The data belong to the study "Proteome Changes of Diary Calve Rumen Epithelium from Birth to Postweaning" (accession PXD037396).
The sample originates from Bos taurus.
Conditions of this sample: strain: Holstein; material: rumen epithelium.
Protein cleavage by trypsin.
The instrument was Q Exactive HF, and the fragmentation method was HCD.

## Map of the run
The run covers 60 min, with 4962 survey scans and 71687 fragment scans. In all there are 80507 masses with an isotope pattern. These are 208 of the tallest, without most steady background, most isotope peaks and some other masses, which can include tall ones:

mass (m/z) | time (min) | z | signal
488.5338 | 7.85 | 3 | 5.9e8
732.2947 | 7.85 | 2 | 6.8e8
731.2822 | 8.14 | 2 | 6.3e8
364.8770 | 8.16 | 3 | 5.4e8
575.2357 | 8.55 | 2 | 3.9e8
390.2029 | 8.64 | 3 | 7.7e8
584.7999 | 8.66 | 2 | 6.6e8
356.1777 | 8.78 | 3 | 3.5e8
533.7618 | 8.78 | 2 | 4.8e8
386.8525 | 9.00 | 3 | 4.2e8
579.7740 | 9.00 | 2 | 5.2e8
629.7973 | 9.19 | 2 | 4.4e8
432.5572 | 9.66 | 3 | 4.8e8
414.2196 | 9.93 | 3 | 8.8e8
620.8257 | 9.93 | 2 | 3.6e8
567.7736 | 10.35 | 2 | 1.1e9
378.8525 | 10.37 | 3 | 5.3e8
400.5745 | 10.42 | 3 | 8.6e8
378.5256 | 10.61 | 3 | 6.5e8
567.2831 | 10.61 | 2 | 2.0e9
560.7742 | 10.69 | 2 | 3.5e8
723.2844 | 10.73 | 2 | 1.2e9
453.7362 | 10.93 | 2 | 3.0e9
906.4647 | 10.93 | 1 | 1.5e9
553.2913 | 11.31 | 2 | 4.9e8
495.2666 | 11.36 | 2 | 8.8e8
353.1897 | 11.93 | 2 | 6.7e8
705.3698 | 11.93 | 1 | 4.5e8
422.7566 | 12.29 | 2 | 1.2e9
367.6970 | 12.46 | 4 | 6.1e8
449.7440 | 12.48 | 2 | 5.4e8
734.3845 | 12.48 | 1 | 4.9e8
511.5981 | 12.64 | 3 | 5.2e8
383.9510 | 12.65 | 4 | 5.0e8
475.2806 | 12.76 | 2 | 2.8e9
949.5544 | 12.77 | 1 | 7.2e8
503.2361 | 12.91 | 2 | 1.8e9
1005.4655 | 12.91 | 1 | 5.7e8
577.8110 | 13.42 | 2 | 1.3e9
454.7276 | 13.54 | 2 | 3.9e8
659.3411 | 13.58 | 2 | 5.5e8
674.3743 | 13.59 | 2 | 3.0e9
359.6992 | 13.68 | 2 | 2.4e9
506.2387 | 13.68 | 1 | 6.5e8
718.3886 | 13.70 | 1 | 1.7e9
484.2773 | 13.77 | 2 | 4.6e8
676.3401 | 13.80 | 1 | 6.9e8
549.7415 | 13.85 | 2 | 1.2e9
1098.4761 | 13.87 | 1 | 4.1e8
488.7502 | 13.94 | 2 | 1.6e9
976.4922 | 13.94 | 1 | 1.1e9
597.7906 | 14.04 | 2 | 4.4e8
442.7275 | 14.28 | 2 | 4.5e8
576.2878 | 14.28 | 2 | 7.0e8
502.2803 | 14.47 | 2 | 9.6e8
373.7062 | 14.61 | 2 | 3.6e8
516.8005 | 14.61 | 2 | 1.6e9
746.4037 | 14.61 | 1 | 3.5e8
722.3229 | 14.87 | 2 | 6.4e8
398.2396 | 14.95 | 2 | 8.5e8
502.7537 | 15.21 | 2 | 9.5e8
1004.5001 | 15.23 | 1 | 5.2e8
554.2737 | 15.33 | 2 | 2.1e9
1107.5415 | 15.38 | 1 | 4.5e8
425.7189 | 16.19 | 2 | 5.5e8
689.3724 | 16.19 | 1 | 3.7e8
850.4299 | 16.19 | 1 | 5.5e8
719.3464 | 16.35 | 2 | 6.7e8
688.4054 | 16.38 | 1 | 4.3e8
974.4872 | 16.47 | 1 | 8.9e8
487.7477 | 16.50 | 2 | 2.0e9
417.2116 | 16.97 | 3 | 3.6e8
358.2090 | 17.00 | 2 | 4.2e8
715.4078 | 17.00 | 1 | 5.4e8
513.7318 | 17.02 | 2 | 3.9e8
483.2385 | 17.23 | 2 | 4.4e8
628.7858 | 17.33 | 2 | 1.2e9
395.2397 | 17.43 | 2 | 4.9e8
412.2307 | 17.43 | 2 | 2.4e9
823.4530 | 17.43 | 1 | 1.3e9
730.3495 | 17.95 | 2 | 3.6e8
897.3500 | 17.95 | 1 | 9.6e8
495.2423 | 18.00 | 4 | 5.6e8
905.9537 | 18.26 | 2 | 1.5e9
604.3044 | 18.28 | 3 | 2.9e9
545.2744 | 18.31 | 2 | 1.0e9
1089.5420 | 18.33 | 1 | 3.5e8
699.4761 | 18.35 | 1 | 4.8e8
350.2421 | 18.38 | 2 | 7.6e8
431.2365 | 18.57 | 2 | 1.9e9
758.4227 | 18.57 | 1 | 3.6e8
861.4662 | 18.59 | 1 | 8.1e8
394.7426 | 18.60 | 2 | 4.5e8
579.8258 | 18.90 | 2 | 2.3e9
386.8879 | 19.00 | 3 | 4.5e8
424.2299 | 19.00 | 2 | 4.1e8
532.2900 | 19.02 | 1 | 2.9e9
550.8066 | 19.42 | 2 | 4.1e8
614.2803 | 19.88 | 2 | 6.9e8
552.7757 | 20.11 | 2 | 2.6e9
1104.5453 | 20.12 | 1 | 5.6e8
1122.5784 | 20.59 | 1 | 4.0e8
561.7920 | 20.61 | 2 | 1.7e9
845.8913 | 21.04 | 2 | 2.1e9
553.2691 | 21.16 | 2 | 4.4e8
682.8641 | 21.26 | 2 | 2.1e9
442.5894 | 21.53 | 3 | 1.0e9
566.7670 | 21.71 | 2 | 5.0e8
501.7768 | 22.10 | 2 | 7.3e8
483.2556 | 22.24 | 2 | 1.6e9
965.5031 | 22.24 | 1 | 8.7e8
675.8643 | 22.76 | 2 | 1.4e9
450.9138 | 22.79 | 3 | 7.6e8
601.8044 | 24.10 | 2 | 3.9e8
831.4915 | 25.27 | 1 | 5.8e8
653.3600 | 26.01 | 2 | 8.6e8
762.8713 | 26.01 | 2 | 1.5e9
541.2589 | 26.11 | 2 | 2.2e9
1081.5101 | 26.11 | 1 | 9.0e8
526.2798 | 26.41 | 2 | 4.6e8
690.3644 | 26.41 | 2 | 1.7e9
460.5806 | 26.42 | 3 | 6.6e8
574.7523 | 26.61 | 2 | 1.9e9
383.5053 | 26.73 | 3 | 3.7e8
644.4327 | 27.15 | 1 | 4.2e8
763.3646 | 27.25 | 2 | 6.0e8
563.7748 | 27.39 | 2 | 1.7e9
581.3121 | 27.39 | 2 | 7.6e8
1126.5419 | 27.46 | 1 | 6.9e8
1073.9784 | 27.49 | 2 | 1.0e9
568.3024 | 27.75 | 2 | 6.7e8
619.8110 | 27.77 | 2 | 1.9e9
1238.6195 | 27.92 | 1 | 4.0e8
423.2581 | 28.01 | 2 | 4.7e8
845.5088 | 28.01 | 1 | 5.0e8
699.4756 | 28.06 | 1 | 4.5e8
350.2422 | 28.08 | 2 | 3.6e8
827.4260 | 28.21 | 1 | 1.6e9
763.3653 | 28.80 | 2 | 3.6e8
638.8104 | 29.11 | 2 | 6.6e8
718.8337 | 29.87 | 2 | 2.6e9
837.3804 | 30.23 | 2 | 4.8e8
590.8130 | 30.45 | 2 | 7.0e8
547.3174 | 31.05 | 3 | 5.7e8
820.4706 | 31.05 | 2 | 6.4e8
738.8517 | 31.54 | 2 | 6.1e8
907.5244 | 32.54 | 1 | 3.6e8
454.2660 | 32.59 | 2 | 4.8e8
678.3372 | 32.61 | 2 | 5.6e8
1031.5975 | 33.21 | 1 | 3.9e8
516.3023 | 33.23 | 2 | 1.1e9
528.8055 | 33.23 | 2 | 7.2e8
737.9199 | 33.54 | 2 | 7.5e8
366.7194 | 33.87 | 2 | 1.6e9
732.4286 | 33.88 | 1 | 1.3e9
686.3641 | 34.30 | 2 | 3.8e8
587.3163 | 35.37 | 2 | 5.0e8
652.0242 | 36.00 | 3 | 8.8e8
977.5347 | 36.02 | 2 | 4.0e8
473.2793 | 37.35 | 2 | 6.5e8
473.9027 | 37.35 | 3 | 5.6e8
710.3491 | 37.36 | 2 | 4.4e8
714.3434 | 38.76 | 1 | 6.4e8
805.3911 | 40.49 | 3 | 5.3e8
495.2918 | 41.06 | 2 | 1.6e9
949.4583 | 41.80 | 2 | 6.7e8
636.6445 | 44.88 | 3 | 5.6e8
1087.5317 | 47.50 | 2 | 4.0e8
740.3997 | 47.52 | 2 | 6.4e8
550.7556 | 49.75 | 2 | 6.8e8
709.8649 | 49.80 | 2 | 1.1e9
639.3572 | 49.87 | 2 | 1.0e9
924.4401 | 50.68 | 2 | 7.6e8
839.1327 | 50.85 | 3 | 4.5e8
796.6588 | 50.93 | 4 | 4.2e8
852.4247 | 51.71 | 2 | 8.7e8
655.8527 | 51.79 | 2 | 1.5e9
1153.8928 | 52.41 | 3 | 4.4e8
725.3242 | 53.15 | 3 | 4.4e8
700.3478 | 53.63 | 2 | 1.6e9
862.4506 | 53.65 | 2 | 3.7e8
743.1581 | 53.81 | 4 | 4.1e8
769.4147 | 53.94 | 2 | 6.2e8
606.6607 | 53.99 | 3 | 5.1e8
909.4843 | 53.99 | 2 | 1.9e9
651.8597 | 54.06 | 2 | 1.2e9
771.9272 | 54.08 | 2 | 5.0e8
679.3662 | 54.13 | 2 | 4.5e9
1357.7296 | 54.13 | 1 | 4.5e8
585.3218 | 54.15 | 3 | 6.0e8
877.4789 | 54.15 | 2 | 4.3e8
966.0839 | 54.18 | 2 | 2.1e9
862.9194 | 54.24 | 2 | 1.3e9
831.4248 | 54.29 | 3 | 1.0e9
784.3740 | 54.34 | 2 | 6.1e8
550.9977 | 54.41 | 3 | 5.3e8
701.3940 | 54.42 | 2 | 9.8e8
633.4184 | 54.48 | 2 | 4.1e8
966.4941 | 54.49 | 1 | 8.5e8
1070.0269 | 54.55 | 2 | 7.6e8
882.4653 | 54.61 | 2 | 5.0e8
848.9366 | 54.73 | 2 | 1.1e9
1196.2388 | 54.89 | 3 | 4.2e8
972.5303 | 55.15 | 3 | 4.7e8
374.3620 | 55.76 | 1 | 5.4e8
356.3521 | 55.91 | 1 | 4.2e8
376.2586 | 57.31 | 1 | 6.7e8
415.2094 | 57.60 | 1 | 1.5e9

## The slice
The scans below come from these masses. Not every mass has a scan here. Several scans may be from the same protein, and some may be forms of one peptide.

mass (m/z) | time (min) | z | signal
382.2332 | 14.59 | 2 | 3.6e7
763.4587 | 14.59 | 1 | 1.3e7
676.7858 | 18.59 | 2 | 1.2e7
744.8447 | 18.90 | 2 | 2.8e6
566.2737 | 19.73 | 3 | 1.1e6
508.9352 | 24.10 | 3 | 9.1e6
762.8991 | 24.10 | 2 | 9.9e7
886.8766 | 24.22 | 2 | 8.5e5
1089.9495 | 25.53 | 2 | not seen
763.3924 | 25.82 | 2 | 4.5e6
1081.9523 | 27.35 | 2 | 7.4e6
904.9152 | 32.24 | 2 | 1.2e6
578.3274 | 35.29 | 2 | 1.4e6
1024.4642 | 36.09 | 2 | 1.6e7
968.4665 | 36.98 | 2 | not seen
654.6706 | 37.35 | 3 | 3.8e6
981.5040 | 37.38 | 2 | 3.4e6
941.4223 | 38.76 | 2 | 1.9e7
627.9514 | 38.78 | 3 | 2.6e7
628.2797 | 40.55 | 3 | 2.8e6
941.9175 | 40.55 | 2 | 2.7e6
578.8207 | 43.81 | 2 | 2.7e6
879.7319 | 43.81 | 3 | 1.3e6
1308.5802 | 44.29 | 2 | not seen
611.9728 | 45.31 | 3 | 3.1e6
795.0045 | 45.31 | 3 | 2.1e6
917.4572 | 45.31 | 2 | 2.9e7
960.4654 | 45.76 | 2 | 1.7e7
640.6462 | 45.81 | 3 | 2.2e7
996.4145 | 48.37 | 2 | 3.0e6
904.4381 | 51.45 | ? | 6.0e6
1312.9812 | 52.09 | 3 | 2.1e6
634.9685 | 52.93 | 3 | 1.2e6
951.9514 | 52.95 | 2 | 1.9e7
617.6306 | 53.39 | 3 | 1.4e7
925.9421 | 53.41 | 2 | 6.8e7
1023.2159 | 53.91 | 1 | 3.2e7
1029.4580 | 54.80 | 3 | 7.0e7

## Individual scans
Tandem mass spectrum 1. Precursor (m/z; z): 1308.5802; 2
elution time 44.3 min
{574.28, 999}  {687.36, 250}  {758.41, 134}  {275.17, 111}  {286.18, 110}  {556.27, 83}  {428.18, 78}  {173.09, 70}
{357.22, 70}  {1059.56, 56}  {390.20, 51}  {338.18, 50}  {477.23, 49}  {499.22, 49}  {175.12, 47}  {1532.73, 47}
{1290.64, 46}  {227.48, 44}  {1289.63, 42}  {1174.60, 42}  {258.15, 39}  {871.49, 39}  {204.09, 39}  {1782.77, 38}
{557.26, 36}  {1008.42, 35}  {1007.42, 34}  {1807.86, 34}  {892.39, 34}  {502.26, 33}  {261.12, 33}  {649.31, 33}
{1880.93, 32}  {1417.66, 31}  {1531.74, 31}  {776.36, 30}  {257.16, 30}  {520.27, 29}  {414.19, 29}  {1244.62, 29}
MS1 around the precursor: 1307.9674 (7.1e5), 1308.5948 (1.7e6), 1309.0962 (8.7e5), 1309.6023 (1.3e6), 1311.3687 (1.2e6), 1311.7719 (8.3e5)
Peaks accounted for: 275.17 y2; 390.20 y3; 477.23 y4; 574.28 y5; 687.36 y6; 758.41 y7; 871.49 y8; 1059.56 y10; 1174.60 y11; 1289.63 y12; 1417.66 y13; 1532.73 y14; 1807.86 y16; 173.09 b2; 286.18 b3; 357.22 b4; 520.27 b5; 649.31 b6; 257.16 y2-H2O; 258.15 y2-NH3; 556.27 y5-H2O; 557.26 y5-NH3; 502.26 b5-H2O; 428.18 int. PSDQ; 1290.64 y12+i
Best match: TALAYEC(cam)FQDQDN(deam)STLALPSDQK
ID confidence: 0.90

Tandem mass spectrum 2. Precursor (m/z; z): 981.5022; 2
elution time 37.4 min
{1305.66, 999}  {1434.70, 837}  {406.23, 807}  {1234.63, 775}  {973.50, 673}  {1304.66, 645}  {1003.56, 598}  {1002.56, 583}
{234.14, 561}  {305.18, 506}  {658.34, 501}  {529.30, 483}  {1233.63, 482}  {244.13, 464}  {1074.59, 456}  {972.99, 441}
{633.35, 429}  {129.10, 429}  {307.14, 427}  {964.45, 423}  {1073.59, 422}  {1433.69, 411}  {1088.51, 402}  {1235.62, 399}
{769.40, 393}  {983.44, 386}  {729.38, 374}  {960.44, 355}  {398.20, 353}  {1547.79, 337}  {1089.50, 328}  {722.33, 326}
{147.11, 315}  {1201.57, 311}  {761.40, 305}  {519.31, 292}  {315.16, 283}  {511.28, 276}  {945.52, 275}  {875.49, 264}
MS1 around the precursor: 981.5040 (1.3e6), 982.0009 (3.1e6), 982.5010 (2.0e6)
Peaks accounted for: 147.11 y1; 234.14 y2; 305.18 y3; 406.23 y4; 519.31 y5; 633.35 y6; 761.40 y7; 945.52 y9; 1002.56 y10; 1073.59 y11; 1233.63 y12; 1304.66 y13; 1433.69 y14; 244.13 b2; 315.16 b3; 529.30 b5; 658.34 b6; 729.38 b7; 960.44 b9; 1088.51 b11; 1201.57 b12; 129.10 y1-H2O; 398.20 b4-H2O; 511.28 b5-H2O; 972.99 precursor-NH3^2; 973.50 precursor-NH3^2+i; 1003.56 y10+i; 1074.59 y11+i; 1305.66 y13+i
Best match: KDATLEAC(cam)AGALQNLTASK
ID confidence: 0.99

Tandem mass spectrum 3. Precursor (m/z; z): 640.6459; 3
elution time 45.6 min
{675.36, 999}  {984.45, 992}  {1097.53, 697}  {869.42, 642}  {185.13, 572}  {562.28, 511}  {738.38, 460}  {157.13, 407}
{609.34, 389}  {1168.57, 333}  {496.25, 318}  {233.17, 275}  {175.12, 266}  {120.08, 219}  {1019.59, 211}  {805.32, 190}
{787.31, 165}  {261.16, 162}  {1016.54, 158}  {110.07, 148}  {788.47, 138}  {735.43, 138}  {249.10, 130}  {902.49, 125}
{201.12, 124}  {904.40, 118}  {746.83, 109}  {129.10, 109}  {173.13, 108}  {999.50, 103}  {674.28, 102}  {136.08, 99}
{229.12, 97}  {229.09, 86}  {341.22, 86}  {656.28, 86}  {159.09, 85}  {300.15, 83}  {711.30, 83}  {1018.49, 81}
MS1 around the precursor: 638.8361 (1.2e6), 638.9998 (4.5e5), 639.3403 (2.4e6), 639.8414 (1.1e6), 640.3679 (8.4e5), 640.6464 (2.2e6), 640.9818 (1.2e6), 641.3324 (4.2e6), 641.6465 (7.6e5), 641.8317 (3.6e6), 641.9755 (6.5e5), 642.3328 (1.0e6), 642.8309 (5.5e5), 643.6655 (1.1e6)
Peaks accounted for: 175.12 y1; 562.28 y4; 675.36 y5; 902.49 y7; 1016.54 y8; 674.28 b6; 805.32 b7; 904.40 b8; 999.50 y8-NH3; 249.10 b2-NH3; 656.28 b6-H2O; 787.31 b7-H2O; 341.22 int. NII; 110.07 H immonium; 120.08 F immonium
Best match: QHFSSSMVNNIINLC(cam)R
ID confidence: 0.90
Probably co-isolated: LALDMEISAYR (2+), giving 185.13 b2; 496.25 y4; 609.34 y5; 738.38 y6; 869.42 y7; 984.45 y8; 1097.53 y9; 1168.57 y10

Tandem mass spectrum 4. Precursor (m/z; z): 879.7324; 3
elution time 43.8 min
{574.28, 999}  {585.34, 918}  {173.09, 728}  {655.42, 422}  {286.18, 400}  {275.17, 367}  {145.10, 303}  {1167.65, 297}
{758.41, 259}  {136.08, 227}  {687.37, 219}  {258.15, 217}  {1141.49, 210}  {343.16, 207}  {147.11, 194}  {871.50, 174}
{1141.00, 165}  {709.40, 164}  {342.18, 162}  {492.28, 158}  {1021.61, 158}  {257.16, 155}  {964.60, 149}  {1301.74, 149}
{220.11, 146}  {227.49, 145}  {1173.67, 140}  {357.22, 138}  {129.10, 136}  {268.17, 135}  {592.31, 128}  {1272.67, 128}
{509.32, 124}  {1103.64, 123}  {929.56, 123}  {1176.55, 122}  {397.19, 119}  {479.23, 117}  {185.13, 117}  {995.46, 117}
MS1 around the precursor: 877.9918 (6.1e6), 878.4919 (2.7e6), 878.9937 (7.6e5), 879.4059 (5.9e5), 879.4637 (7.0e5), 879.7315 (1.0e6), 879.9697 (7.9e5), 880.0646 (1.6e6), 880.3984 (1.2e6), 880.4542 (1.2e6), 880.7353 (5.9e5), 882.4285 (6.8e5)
Peaks accounted for: 147.11 y1; 275.17 y2; 574.28 y5; 687.37 y6; 758.41 y7; 871.50 y8; 1141.00 y19^2; 173.09 b2; 286.18 b3; 357.22 b4; 129.10 y1-H2O; 257.16 y2-H2O; 258.15 y2-NH3; 268.17 b3-H2O; 145.10 a2; 185.13 int. AL; 136.08 Y immonium
Best match: TALAYEC(cam)FQDQDNSTLALPSDQK with a sodium ion in place of a proton (+21.982 Da) (unlocalised)
ID confidence: 0.40

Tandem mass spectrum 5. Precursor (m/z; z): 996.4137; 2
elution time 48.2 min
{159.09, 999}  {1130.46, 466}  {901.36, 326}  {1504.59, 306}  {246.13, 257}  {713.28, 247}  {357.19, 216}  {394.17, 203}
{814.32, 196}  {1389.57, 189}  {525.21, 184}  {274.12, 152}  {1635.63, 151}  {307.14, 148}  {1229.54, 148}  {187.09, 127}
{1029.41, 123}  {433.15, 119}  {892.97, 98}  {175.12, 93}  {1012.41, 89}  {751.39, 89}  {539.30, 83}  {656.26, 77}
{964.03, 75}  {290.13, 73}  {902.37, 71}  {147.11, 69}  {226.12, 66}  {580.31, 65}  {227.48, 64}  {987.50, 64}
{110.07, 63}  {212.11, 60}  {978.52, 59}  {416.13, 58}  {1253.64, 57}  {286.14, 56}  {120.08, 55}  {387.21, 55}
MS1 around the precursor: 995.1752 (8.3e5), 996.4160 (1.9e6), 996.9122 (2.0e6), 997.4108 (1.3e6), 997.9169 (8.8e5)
Peaks accounted for: 147.11 y1; 307.14 y2; 394.17 y3; 525.21 y4; 656.26 y5; 713.28 y6; 814.32 y7; 901.36 y8; 1029.41 y9; 1130.46 y10; 1229.54 y11; 1389.57 y12; 1504.59 y13; 1635.63 y14; 357.19 b3; 433.15 int. WMD; 159.09 W immonium
Best match: GLWMDC(cam)VTQSTGMMSC(cam)K
ID confidence: 0.99

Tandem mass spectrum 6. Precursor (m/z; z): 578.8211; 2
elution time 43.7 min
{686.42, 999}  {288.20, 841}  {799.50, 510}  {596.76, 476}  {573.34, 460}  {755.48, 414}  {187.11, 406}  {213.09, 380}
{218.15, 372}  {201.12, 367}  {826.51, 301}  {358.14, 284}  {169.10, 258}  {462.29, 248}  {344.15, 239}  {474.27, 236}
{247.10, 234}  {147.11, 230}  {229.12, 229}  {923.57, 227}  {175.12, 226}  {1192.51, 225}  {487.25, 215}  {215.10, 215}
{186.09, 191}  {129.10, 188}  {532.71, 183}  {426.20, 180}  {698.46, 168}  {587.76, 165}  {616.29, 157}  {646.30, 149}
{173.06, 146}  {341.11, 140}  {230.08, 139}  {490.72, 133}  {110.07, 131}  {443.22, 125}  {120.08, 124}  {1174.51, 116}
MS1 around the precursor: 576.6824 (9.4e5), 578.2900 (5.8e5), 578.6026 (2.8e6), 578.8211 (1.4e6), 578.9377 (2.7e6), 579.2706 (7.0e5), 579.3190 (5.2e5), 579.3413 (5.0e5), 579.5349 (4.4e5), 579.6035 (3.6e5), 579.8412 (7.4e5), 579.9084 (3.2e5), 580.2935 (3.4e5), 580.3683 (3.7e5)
Peaks accounted for: 175.12 y1; 288.20 y2; 474.27 y4; 573.34 y5; 686.42 y6; 799.50 y7; 173.06 b2; 230.08 b3; 358.14 b4; 341.11 b4-NH3
Best match: N(deam)GGQILVADLR
ID confidence: 0.98

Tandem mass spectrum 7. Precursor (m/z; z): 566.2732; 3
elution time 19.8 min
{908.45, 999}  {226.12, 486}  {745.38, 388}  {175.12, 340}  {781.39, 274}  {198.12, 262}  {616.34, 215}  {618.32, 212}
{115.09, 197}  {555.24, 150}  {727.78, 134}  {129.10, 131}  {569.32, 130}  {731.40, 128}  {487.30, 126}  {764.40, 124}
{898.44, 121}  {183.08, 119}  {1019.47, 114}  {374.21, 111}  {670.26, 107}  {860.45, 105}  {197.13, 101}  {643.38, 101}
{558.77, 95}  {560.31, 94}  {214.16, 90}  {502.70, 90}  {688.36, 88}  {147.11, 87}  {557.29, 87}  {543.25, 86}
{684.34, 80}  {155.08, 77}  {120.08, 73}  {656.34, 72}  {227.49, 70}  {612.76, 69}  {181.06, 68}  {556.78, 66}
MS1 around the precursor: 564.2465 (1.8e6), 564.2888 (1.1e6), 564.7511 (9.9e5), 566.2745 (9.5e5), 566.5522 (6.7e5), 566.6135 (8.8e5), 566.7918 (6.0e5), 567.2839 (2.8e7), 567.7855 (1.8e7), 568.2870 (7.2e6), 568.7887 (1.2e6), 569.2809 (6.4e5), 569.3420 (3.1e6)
Peaks accounted for: 175.12 y1; 569.32 y5; 684.34 y6; 781.39 y7; 214.16 a2
Best match: QIGLTENC(cam)PDGVTHR
ID confidence: 0.90

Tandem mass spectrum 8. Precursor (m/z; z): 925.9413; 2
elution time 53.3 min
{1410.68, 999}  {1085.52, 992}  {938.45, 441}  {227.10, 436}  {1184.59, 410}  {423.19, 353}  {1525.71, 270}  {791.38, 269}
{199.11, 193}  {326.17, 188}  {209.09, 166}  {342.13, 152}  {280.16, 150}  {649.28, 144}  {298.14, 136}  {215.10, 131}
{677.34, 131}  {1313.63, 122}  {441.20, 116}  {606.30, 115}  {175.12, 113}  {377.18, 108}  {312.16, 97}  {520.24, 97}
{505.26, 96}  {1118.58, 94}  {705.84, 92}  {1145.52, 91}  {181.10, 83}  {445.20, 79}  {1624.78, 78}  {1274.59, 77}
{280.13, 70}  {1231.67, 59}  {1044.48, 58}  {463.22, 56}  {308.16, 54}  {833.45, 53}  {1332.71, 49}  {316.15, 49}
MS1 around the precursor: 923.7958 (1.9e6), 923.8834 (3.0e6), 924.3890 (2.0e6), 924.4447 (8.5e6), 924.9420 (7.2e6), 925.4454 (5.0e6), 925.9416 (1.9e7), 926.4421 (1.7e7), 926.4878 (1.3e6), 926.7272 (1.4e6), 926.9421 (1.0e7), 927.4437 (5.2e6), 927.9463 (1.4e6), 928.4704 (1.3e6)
Peaks accounted for: 175.12 y1; 505.26 y4; 606.30 y5; 677.34 y6; 791.38 y7; 938.45 y8; 1085.52 y9; 1184.59 y10; 1313.63 y11; 1410.68 y12; 705.84 y12^2; 1525.71 y13; 1624.78 y14; 227.10 b2; 326.17 b3; 441.20 b4; 209.09 b2-H2O; 308.16 b3-H2O; 423.19 b4-H2O; 520.24 b5-H2O; 649.28 b6-H2O; 199.11 a2; 215.10 int. VD; 312.16 int. PVD; 342.13 int. DPE
Best match: EPVDPEVFFNATGC(cam)LR
ID confidence: 0.99

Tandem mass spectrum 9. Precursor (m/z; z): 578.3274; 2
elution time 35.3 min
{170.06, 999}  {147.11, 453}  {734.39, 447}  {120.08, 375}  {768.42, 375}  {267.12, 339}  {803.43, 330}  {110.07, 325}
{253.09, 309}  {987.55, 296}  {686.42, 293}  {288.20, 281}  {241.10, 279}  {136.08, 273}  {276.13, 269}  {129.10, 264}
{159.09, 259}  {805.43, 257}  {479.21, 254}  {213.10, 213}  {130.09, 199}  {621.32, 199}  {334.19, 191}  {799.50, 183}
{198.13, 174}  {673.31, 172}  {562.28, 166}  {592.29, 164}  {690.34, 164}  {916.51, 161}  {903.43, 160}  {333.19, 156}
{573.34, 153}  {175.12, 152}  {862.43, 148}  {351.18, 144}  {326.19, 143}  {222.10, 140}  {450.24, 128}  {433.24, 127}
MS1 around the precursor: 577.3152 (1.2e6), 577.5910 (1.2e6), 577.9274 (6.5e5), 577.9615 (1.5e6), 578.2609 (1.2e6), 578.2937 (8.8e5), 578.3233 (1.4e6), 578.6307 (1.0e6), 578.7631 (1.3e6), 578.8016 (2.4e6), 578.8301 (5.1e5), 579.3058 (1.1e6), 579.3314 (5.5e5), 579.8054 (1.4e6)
Compared with scan 6, the neutral mass is about 0.99 Da lighter. Recurring here: scan 6's y1, y2, y5, y6 and y7.
Peaks accounted for: 175.12 y1; 288.20 y2; 573.34 y5; 686.42 y6; 799.50 y7
Best match: NGGQILVADLR
ID confidence: 0.90

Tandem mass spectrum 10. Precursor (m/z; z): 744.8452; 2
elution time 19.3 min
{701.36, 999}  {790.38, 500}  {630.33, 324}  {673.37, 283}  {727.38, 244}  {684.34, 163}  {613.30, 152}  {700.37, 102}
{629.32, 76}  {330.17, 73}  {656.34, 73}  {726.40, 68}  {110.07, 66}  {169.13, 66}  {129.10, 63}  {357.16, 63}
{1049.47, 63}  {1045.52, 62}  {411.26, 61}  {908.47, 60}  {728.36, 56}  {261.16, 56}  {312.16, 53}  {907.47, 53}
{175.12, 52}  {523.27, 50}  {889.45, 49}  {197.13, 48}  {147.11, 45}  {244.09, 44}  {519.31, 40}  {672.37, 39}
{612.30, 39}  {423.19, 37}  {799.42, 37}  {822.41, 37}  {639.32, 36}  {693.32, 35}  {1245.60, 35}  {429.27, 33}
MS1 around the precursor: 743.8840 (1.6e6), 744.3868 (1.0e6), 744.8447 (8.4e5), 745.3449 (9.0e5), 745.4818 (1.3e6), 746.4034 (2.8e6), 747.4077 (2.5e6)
Peaks accounted for: 147.11 y1; 693.32 y6; 790.38 y7; 889.45 y8; 1049.47 y9; 1245.60 y11; 244.09 b2; 129.10 y1-H2O; 423.19 b4-NH3
Best match: QDPVC(cam)VPPTSC(cam)TK
ID confidence: 0.99

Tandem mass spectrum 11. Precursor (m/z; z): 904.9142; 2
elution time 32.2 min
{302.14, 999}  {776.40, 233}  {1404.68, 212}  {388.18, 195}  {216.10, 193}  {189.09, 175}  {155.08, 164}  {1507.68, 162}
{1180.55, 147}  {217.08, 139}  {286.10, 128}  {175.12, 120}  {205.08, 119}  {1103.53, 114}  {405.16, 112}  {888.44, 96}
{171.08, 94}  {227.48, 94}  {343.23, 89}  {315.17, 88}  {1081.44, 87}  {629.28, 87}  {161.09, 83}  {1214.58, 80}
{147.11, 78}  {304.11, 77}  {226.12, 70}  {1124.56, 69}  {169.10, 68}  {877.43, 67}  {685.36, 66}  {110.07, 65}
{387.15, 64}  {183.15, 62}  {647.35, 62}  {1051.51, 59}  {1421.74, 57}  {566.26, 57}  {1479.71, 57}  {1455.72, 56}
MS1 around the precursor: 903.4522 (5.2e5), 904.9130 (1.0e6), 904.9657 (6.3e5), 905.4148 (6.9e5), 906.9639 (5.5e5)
Peaks accounted for: 205.08 y2; 302.14 y3; 629.28 y6; 1081.44 y10; 1404.68 y13; 189.09 b2; 304.11 b3; 405.16 b4; 1051.51 b10; 1180.55 b11; 1507.68 b14; 171.08 b2-H2O; 286.10 b3-H2O; 387.15 b4-H2O; 161.09 a2; 1479.71 a14; 155.08 int. PG; 217.08 int. TD; 647.35 int. PLLDAH; 110.07 H immonium
Best match: STDTPLLDAHEPTEPGE
ID confidence: 0.99

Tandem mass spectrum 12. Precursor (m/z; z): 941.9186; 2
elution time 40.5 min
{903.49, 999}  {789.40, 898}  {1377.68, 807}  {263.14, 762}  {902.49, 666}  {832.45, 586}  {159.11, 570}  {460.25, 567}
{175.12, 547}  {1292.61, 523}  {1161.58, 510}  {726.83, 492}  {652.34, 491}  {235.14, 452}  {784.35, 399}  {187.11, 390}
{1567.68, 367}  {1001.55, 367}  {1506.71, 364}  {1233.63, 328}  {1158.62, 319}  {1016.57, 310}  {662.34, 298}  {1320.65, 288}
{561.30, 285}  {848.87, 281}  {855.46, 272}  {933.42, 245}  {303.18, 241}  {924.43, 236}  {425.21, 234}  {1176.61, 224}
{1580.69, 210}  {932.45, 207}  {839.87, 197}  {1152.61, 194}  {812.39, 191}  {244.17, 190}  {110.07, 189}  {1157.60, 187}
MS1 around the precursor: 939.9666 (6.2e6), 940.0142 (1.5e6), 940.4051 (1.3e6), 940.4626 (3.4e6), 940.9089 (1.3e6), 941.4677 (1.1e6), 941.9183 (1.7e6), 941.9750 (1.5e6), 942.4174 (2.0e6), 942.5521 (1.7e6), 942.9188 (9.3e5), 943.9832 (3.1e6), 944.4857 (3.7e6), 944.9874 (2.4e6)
Peaks accounted for: 175.12 y1; 425.21 y3; 652.34 y5; 789.40 y6; 902.49 y7; 1001.55 y8; 1161.58 y9; 1292.61 y10; 726.83 y11^2; 1567.68 y12; 784.35 y12^2; 848.87 y13^2; 187.11 b2; 839.87 y13-H2O^2; 159.11 a2; 110.07 H immonium
Best match: SVEN(deam)C(cam)MC(cam)VLHNLSYR
ID confidence: 0.99

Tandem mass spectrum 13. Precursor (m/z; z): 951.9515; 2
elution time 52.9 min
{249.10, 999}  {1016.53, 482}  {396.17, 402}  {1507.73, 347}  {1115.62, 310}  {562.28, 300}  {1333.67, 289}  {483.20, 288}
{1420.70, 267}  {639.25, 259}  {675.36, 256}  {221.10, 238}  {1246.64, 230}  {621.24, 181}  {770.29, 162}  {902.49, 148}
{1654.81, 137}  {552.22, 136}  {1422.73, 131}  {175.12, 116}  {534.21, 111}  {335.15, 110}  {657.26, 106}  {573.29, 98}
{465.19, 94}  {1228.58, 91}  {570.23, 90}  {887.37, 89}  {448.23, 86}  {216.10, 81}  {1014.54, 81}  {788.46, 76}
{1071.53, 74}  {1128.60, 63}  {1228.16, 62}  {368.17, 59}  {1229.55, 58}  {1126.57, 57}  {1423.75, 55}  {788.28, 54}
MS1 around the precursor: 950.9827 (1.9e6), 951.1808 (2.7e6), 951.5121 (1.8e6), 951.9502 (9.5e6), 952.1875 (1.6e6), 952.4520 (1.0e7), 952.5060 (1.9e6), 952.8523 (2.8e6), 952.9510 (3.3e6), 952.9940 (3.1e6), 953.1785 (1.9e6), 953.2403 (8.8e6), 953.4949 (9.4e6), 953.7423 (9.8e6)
Compared with scan 3, the neutral mass is about 17.03 Da lighter. Recurring here: that scan's y1, y4, y5, y7 and y8. Shifted by that mass: that scan's b6 to 657.26, b8 to 887.37.
Peaks accounted for: 175.12 y1; 335.15 y2; 448.23 y3; 562.28 y4; 675.36 y5; 902.49 y7; 1016.53 y8; 1246.64 y10; 1333.67 y11; 1420.70 y12; 1507.73 y13; 1654.81 y14; 249.10 b2; 396.17 b3; 483.20 b4; 570.23 b5; 657.26 b6; 887.37 b8; 465.19 b4-H2O; 552.22 b5-H2O; 639.25 b6-H2O; 770.29 b7-H2O; 221.10 a2; 368.17 a3
Best match: (pyro)-QHFSSSMVNNIINLC(cam)R
ID confidence: 0.99

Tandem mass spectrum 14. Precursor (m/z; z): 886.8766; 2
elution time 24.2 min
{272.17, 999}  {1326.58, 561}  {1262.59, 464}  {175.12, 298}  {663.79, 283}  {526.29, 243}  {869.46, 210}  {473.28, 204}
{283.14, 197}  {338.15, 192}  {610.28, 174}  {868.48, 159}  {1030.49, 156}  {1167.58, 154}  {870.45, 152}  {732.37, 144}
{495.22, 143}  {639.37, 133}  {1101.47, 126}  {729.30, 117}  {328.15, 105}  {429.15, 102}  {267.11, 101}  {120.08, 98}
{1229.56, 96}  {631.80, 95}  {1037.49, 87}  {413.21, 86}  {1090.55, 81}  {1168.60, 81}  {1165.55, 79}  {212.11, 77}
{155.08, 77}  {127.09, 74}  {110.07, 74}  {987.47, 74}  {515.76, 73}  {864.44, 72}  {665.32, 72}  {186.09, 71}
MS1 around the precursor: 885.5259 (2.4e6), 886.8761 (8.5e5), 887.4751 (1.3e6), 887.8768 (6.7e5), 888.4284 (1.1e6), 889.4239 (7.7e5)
Peaks accounted for: 1101.47 y9; 1326.58 y12; 663.79 y12^2; 729.30 b9; 1262.59 y12-CH4SO; 429.15 b5-H2O; 120.08 F immonium
Best match: GGC(cam)TAPGAGSDIC(cam)FM(ox)QK
ID confidence: 0.60

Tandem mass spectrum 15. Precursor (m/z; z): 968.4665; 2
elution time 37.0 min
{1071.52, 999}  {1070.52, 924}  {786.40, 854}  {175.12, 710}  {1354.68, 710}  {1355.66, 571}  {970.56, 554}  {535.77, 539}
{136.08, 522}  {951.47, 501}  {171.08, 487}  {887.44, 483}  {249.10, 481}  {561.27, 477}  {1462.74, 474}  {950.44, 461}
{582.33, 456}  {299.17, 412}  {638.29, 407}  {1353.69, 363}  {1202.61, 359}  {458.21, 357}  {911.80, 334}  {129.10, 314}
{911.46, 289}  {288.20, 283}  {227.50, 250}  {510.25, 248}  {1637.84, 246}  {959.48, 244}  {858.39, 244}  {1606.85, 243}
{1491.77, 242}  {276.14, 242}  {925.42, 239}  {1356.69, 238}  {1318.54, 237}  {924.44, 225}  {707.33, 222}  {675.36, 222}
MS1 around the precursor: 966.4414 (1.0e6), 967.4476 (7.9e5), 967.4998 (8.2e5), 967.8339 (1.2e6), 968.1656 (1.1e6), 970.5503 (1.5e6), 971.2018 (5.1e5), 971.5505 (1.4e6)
Peaks accounted for: 175.12 y1; 675.36 y5; 249.10 b2-NH3; 959.48 precursor-H2O^2
Best match: QHFSSSM(ox)VNNIINLC(cam)R
ID confidence: 0.60

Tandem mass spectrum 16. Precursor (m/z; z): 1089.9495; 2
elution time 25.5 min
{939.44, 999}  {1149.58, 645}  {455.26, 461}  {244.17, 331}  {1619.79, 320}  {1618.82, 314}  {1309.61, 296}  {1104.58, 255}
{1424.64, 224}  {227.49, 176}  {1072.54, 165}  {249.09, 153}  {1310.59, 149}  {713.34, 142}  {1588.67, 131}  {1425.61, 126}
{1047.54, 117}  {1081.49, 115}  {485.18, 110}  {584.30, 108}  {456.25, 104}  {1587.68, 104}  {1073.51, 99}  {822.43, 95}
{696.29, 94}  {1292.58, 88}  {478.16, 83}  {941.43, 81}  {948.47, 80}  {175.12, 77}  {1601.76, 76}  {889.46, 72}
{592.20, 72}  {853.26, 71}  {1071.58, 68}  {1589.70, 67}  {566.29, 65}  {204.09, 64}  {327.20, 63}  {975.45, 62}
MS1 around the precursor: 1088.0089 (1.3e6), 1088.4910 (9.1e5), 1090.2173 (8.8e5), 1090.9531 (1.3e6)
Peaks accounted for: 244.17 y2; 455.26 y4; 584.30 y5; 713.34 y6; 939.44 y8; 1149.58 y10; 1309.61 y11; 1424.64 y12; 1587.68 y13; 249.09 b2; 478.16 b4; 592.20 b5; 566.29 y5-H2O; 1292.58 y11-NH3; 853.26 b7-NH3; 696.29 int. PEEEPN; 1588.67 y13+i
Best match: M(ox)TNN(deam)NYDC(cam)PLPEEEPNPK
ID confidence: 0.55
Close rivals: M(ox)TN(deam)NNYDC(cam)PLPEEEPNPK (0.40)
Too few site-determining ions to place the modification firmly.

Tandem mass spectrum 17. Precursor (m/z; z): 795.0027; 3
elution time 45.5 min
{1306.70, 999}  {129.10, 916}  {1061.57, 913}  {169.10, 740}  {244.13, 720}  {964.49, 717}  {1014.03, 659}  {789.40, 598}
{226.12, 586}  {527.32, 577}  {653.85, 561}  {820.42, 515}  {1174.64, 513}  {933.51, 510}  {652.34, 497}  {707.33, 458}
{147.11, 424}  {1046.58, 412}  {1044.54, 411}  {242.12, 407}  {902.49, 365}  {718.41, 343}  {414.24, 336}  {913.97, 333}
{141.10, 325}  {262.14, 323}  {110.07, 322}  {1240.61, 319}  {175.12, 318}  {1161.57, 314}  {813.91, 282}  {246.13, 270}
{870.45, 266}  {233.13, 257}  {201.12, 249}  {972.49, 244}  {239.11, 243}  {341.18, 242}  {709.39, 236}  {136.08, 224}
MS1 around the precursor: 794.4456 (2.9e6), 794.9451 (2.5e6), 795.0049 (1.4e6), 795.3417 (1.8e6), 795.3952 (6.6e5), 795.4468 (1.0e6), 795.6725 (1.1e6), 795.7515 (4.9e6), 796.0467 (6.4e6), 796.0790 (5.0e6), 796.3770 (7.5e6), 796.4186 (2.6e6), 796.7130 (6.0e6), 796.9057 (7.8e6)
Peaks accounted for: 175.12 y1; 652.34 y5; 789.40 y6; 902.49 y7; 1161.57 y9; 110.07 H immonium; 136.08 Y immonium
Best match: C(pyrocam)DDKSVENC(cam)MC(cam)VLHNLSYR
ID confidence: 0.35

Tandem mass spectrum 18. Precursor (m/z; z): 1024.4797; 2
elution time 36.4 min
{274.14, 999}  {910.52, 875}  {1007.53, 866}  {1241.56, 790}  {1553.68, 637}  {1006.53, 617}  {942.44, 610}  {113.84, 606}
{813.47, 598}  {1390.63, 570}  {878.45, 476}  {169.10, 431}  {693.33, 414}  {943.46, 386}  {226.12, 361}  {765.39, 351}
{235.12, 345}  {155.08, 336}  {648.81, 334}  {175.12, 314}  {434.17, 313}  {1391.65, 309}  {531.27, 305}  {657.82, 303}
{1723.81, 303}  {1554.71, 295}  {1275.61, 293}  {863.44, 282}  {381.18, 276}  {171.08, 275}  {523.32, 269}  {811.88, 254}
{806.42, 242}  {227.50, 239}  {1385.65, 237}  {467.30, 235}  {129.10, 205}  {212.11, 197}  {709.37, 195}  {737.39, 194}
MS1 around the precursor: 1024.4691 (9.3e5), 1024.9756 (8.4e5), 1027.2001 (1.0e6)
Peaks accounted for: 175.12 y1; 531.27 y4; 1275.61 y11; 1390.63 y12; 1553.68 y13; 1723.81 y15; 155.08 b2; 226.12 b3; 1241.56 b13-NH3
Best match: GPAVGIYN(deam)GNVNTQMPMQR
ID confidence: 0.90

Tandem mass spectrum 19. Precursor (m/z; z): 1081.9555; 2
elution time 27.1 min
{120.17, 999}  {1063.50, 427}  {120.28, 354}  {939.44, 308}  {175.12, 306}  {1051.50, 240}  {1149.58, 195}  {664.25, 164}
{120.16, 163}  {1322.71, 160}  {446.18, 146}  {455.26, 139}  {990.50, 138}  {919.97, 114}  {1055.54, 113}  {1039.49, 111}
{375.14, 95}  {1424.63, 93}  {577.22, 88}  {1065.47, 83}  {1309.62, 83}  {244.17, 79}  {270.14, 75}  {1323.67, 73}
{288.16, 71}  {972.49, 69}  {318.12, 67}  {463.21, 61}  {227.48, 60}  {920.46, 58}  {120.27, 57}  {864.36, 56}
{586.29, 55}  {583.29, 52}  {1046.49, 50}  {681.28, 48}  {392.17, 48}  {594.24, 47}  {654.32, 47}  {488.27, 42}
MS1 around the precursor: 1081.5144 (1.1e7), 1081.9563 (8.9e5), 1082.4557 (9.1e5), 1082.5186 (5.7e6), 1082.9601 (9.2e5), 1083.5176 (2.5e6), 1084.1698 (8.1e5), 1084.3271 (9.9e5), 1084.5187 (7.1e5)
Peaks accounted for: 244.17 y2; 455.26 y4; 939.44 y8; 1149.58 y10; 1309.62 y11; 1424.63 y12
Best match: MTNN(deam)NYDC(cam)PLPEEEPNPK
ID confidence: 0.35
Close rivals: MTNNN(deam)YDC(cam)PLPEEEPNPK (0.30); MTN(deam)NNYDC(cam)PLPEEEPNPK (0.20)
Too few site-determining ions to place the modification firmly.

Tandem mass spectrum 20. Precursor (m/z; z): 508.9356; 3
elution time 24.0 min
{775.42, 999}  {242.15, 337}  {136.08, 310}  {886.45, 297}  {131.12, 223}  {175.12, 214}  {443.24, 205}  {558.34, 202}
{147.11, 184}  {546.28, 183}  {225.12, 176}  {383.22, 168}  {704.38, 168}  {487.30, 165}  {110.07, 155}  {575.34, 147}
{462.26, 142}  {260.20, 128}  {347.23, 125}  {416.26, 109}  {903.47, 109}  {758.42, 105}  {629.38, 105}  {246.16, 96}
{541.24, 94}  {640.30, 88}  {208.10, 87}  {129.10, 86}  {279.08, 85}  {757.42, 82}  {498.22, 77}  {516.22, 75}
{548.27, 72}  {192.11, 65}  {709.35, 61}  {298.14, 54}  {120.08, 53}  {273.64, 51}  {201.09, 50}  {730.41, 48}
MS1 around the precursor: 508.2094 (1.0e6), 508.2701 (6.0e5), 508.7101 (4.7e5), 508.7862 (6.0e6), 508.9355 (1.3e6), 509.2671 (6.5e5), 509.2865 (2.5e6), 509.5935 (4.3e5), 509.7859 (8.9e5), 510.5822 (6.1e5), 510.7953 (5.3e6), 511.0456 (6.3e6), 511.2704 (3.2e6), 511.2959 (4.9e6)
Peaks accounted for: 175.12 y1; 416.26 y4; 487.30 y5; 558.34 y6; 629.38 y7; 541.24 b5; 640.30 b6
Best match: SPNQNVQQAAAGALR
ID confidence: 0.99

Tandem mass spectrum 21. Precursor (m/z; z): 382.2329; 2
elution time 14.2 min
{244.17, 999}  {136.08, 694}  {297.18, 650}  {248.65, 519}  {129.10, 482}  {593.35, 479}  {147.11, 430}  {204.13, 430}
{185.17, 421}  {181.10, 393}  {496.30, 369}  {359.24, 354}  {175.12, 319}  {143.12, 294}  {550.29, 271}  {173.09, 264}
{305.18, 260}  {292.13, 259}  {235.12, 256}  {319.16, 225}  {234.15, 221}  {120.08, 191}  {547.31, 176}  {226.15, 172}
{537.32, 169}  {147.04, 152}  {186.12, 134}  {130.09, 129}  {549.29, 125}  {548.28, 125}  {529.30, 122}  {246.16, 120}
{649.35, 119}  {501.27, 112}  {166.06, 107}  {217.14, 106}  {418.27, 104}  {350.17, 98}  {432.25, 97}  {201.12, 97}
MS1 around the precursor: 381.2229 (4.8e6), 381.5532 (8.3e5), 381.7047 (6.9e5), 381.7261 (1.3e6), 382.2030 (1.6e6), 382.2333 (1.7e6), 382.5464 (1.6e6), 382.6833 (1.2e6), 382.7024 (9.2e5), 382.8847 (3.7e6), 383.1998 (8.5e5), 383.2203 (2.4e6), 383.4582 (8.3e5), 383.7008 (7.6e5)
Peaks accounted for: 175.12 y1; 246.16 y2; 359.24 y3; 496.30 y4; 248.65 y4^2; 593.35 y5; 297.18 y5^2; 143.12 a2
Best match: GLPHIAR
ID confidence: 0.95

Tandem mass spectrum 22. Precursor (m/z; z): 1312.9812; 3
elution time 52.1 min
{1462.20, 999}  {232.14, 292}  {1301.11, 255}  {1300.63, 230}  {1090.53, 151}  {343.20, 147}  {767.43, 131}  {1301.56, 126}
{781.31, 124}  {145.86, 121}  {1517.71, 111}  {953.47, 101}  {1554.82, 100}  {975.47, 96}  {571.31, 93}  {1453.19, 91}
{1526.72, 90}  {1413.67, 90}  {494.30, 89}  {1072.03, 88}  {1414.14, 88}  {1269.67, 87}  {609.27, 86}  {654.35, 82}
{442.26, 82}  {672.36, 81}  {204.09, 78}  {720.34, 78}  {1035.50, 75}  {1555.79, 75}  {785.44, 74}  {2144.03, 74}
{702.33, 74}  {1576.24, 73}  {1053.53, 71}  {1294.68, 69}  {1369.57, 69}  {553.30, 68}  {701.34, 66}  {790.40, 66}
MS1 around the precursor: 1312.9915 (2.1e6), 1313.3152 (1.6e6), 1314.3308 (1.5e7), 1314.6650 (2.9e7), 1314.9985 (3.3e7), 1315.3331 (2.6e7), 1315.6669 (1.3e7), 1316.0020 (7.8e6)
Peaks accounted for: 232.14 y2; 790.40 y8; 953.47 y9; 1090.53 y10; 1554.82 y14; 1072.03 y20^2; 1300.63 y24^2; 1413.67 y26^2; 1462.20 y27^2; 1526.72 y28^2; 1576.24 y29^2; 343.20 b3; 442.26 b4; 571.31 b5; 672.36 b6; 785.44 b7; 1453.19 y27-H2O^2; 1517.71 y28-H2O^2; 553.30 b5-H2O; 654.35 b6-H2O; 767.43 b7-H2O
Best match: TLQVETLVEPPEPC(cam)AEPATFGDTLHIHYSGSLVDGR selected as M+1
ID confidence: 0.90

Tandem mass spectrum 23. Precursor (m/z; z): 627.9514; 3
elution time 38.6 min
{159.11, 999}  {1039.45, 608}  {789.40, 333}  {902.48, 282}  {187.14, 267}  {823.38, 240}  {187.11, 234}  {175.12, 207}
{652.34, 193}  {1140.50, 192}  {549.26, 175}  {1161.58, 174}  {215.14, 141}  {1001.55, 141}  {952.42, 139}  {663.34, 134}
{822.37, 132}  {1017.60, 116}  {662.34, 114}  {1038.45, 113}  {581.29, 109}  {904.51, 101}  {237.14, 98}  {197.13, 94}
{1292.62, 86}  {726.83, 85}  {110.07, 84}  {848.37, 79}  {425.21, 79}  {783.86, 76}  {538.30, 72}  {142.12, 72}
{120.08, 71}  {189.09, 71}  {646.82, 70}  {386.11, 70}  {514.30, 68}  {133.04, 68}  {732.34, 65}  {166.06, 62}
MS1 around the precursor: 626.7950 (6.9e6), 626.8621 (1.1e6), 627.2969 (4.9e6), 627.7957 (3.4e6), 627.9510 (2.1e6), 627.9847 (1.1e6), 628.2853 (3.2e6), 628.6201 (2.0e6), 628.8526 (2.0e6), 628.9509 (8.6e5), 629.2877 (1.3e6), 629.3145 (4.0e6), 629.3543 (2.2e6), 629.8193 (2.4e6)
Relative to scan 12, the neutral mass is about 0.99 Da lighter. Recurring here: that scan's y3, y5, y6, y7, y8, y9, y10 and y11^2. Shifted by that mass, divided by the ion's charge: scan 12's y12^2 to 783.86, y13^2 to 848.37.
Peaks accounted for: 175.12 y1; 425.21 y3; 538.30 y4; 652.34 y5; 789.40 y6; 902.48 y7; 1001.55 y8; 1161.58 y9; 581.29 y9^2; 1292.62 y10; 646.82 y10^2; 726.83 y11^2; 783.86 y12^2; 848.37 y13^2; 187.11 b2; 159.11 a2; 110.07 H immonium; 133.04 C(cam) immonium
Best match: SVENC(cam)MC(cam)VLHNLSYR
ID confidence: 0.99
Probably co-isolated: LTSEC(cam)LGWMR (2+), giving 215.14 b2; 549.26 y4; 662.34 y5; 822.37 y6; 1038.45 y8

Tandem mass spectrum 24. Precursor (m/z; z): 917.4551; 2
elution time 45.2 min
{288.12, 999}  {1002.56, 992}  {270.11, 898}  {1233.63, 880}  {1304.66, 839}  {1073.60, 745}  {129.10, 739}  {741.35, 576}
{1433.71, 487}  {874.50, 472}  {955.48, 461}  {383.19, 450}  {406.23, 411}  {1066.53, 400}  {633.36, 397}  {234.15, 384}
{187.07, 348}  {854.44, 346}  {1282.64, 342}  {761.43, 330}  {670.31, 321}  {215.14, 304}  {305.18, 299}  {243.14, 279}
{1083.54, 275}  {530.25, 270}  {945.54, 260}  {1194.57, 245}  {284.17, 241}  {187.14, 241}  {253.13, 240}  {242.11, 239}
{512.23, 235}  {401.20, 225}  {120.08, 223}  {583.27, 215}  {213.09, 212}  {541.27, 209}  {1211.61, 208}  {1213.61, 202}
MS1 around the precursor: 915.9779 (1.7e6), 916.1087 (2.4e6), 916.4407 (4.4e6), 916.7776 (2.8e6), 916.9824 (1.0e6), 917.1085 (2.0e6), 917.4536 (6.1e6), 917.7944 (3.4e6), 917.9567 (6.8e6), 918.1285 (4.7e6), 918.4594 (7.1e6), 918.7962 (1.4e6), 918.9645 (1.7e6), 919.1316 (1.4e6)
Relative to scan 2, the neutral mass is about 128.09 Da lighter. The peaks in common include that scan's y4, y6, y9, y10, y11, y12, y13 and y14. Moved by the same mass: scan 2's b3 to 187.07 (b2 here), b5 to 401.20 (b4 here), b6 to 530.25 (b5 here).
Peaks accounted for: 234.15 y2; 305.18 y3; 406.23 y4; 633.36 y6; 874.50 y8; 945.54 y9; 1002.56 y10; 1073.60 y11; 1233.63 y12; 1304.66 y13; 1433.71 y14; 187.07 b2; 288.12 b3; 401.20 b4; 530.25 b5; 129.10 y1-H2O; 270.11 b3-H2O; 383.19 b4-H2O; 512.23 b5-H2O; 583.27 b6-H2O; 187.14 int. TL-CO; 215.14 int. TL; 243.14 int. LE
Best match: DATLEAC(cam)AGALQNLTASK
ID confidence: 0.99

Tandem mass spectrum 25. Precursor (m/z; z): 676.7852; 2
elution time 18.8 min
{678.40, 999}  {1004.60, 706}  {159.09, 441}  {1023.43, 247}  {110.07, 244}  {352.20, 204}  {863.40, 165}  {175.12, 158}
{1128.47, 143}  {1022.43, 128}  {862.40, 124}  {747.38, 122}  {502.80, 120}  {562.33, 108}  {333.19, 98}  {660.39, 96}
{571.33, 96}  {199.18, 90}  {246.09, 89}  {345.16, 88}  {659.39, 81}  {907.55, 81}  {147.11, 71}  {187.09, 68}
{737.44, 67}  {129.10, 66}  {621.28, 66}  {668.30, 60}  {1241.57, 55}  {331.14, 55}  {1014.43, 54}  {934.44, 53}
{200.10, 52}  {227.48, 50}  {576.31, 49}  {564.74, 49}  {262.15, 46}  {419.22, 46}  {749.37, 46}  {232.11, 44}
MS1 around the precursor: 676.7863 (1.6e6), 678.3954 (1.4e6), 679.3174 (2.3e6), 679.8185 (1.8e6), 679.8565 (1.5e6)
Peaks accounted for: 175.12 y1; 262.15 y2; 576.31 y5; 747.38 y7; 862.40 y8; 1022.43 y9; 331.14 b3; 159.09 W immonium
Best match: SGWC(cam)DGNSNLSR
ID confidence: 0.99

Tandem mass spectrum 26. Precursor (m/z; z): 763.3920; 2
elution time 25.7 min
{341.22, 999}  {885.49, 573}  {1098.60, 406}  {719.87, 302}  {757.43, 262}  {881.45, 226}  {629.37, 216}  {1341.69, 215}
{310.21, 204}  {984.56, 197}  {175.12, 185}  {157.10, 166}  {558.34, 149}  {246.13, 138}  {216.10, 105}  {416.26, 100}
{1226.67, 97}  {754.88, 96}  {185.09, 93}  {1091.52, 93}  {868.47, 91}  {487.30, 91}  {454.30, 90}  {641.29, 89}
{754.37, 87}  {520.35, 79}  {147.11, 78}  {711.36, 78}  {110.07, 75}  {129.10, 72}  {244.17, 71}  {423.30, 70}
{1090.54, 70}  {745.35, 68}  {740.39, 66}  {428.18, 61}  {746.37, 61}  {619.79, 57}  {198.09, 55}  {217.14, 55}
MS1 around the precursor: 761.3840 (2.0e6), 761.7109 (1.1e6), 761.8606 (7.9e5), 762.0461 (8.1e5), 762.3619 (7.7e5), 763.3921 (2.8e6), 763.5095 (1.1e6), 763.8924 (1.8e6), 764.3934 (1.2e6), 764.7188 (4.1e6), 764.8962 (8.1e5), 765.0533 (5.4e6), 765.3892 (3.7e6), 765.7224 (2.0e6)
Against scan 20, this peptide measures about 0.98 Da heavier. Recurring here: that scan's y1, y4, y5, y6 and y7. Shifted by that mass: scan 20's b6 to 641.29.
Peaks accounted for: 175.12 y1; 416.26 y4; 487.30 y5; 558.34 y6; 629.37 y7; 757.43 y8; 885.49 y9; 984.56 y10; 1098.60 y11; 1226.67 y12; 1341.69 y13; 719.87 y14^2; 185.09 b2; 428.18 b4; 641.29 b6; 868.47 y9-NH3; 711.36 y14-NH3^2; 157.10 a2; 754.88 precursor-NH3^2
Best match: SPN(deam)QNVQQAAAGALR
ID confidence: 0.98

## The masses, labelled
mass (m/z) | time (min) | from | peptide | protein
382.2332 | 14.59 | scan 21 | GLPHIAR | PKP1
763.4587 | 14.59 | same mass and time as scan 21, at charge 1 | GLPHIAR | PKP1
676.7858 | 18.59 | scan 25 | SGWC(cam)DGNSNLSR | PKP1
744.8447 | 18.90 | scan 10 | QDPVC(cam)VPPTSC(cam)TK | PKP1
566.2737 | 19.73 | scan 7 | QIGLTENC(cam)PDGVTHR | CDCP1
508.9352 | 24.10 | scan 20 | SPNQNVQQAAAGALR | PKP1
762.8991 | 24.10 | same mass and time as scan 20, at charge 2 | SPNQNVQQAAAGALR | PKP1
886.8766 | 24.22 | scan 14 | GGC(cam)TAPGAGSDIC(cam)FM(ox)QK (uncertain) | a variant or close relative of PKP1, if the peptide is right
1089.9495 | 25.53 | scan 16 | M(ox)TNN(deam)NYDC(cam)PLPEEEPNPK (site uncertain) | PKP1
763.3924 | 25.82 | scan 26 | SPN(deam)QNVQQAAAGALR | PKP1
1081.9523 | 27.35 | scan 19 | MTNN(deam)NYDC(cam)PLPEEEPNPK (site uncertain) | PKP1
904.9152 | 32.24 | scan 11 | STDTPLLDAHEPTEPGE | CDCP1
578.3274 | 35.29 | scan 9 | NGGQILVADLR | SEC13
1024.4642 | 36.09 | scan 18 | GPAVGIYN(deam)GNVNTQMPMQR | CDCP1
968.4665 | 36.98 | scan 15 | QHFSSSM(ox)VNNIINLC(cam)R (uncertain) | PKP1, if the peptide is right
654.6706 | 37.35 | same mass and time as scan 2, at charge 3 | KDATLEAC(cam)AGALQNLTASK | PKP1
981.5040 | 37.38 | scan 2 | KDATLEAC(cam)AGALQNLTASK | PKP1
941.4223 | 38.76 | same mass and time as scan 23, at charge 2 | SVENC(cam)MC(cam)VLHNLSYR | PKP1
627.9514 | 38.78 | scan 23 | SVENC(cam)MC(cam)VLHNLSYR | PKP1
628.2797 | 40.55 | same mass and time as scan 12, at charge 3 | SVEN(deam)C(cam)MC(cam)VLHNLSYR | PKP1
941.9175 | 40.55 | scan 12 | SVEN(deam)C(cam)MC(cam)VLHNLSYR | PKP1
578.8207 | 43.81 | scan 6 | N(deam)GGQILVADLR | SEC13
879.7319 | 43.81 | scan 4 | TALAYEC(cam)FQDQDNSTLALPSDQK, carrying a sodium ion in place of a proton (+21.982 Da) at an undetermined site (only a guess) | PKP1, if the peptide is right
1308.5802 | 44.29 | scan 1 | TALAYEC(cam)FQDQDN(deam)STLALPSDQK | PKP1
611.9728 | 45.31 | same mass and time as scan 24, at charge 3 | DATLEAC(cam)AGALQNLTASK | PKP1
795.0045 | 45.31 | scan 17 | C(pyrocam)DDKSVENC(cam)MC(cam)VLHNLSYR (only a guess) | PKP1, if the peptide is right
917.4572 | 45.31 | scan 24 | DATLEAC(cam)AGALQNLTASK | PKP1
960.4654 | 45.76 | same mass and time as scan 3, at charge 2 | QHFSSSMVNNIINLC(cam)R | PKP1
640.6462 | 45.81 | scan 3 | QHFSSSMVNNIINLC(cam)R | PKP1
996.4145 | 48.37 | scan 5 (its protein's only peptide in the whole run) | GLWMDC(cam)VTQSTGMMSC(cam)K | CLDN7 (rests on one peptide)
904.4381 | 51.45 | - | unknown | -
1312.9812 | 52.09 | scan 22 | TLQVETLVEPPEPC(cam)AEPATFGDTLHIHYSGSLVDGR selected as M+1 | FKBP11
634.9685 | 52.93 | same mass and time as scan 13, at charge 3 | (pyro)-QHFSSSMVNNIINLC(cam)R | PKP1
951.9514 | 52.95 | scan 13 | (pyro)-QHFSSSMVNNIINLC(cam)R | PKP1
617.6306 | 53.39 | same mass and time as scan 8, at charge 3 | EPVDPEVFFNATGC(cam)LR | PKP1
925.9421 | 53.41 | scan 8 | EPVDPEVFFNATGC(cam)LR | PKP1
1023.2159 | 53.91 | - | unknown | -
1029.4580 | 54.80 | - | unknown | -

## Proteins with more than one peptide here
- Scans 1, 2, 3, 8, 10, 12, 13, 16, 19, 20, 21, 23, 24, 25 and 26: 11 peptides of Plakophilin-1 (PKP1, Q28161). These scans cover residues 8-30, 211-223, 299-313, 385-412, 451-465, 501-518, 541-559, 576-582 and 658-673 of its 727 residues. Scans 4, 14, 15 and 17 may belong here too.
- Scans 7, 11 and 18: 3 peptides of CUB domain containing protein 1 (CDCP1, G3N093). These scans cover residues 146-160, 701-719 and 820-836 of its 836 residues.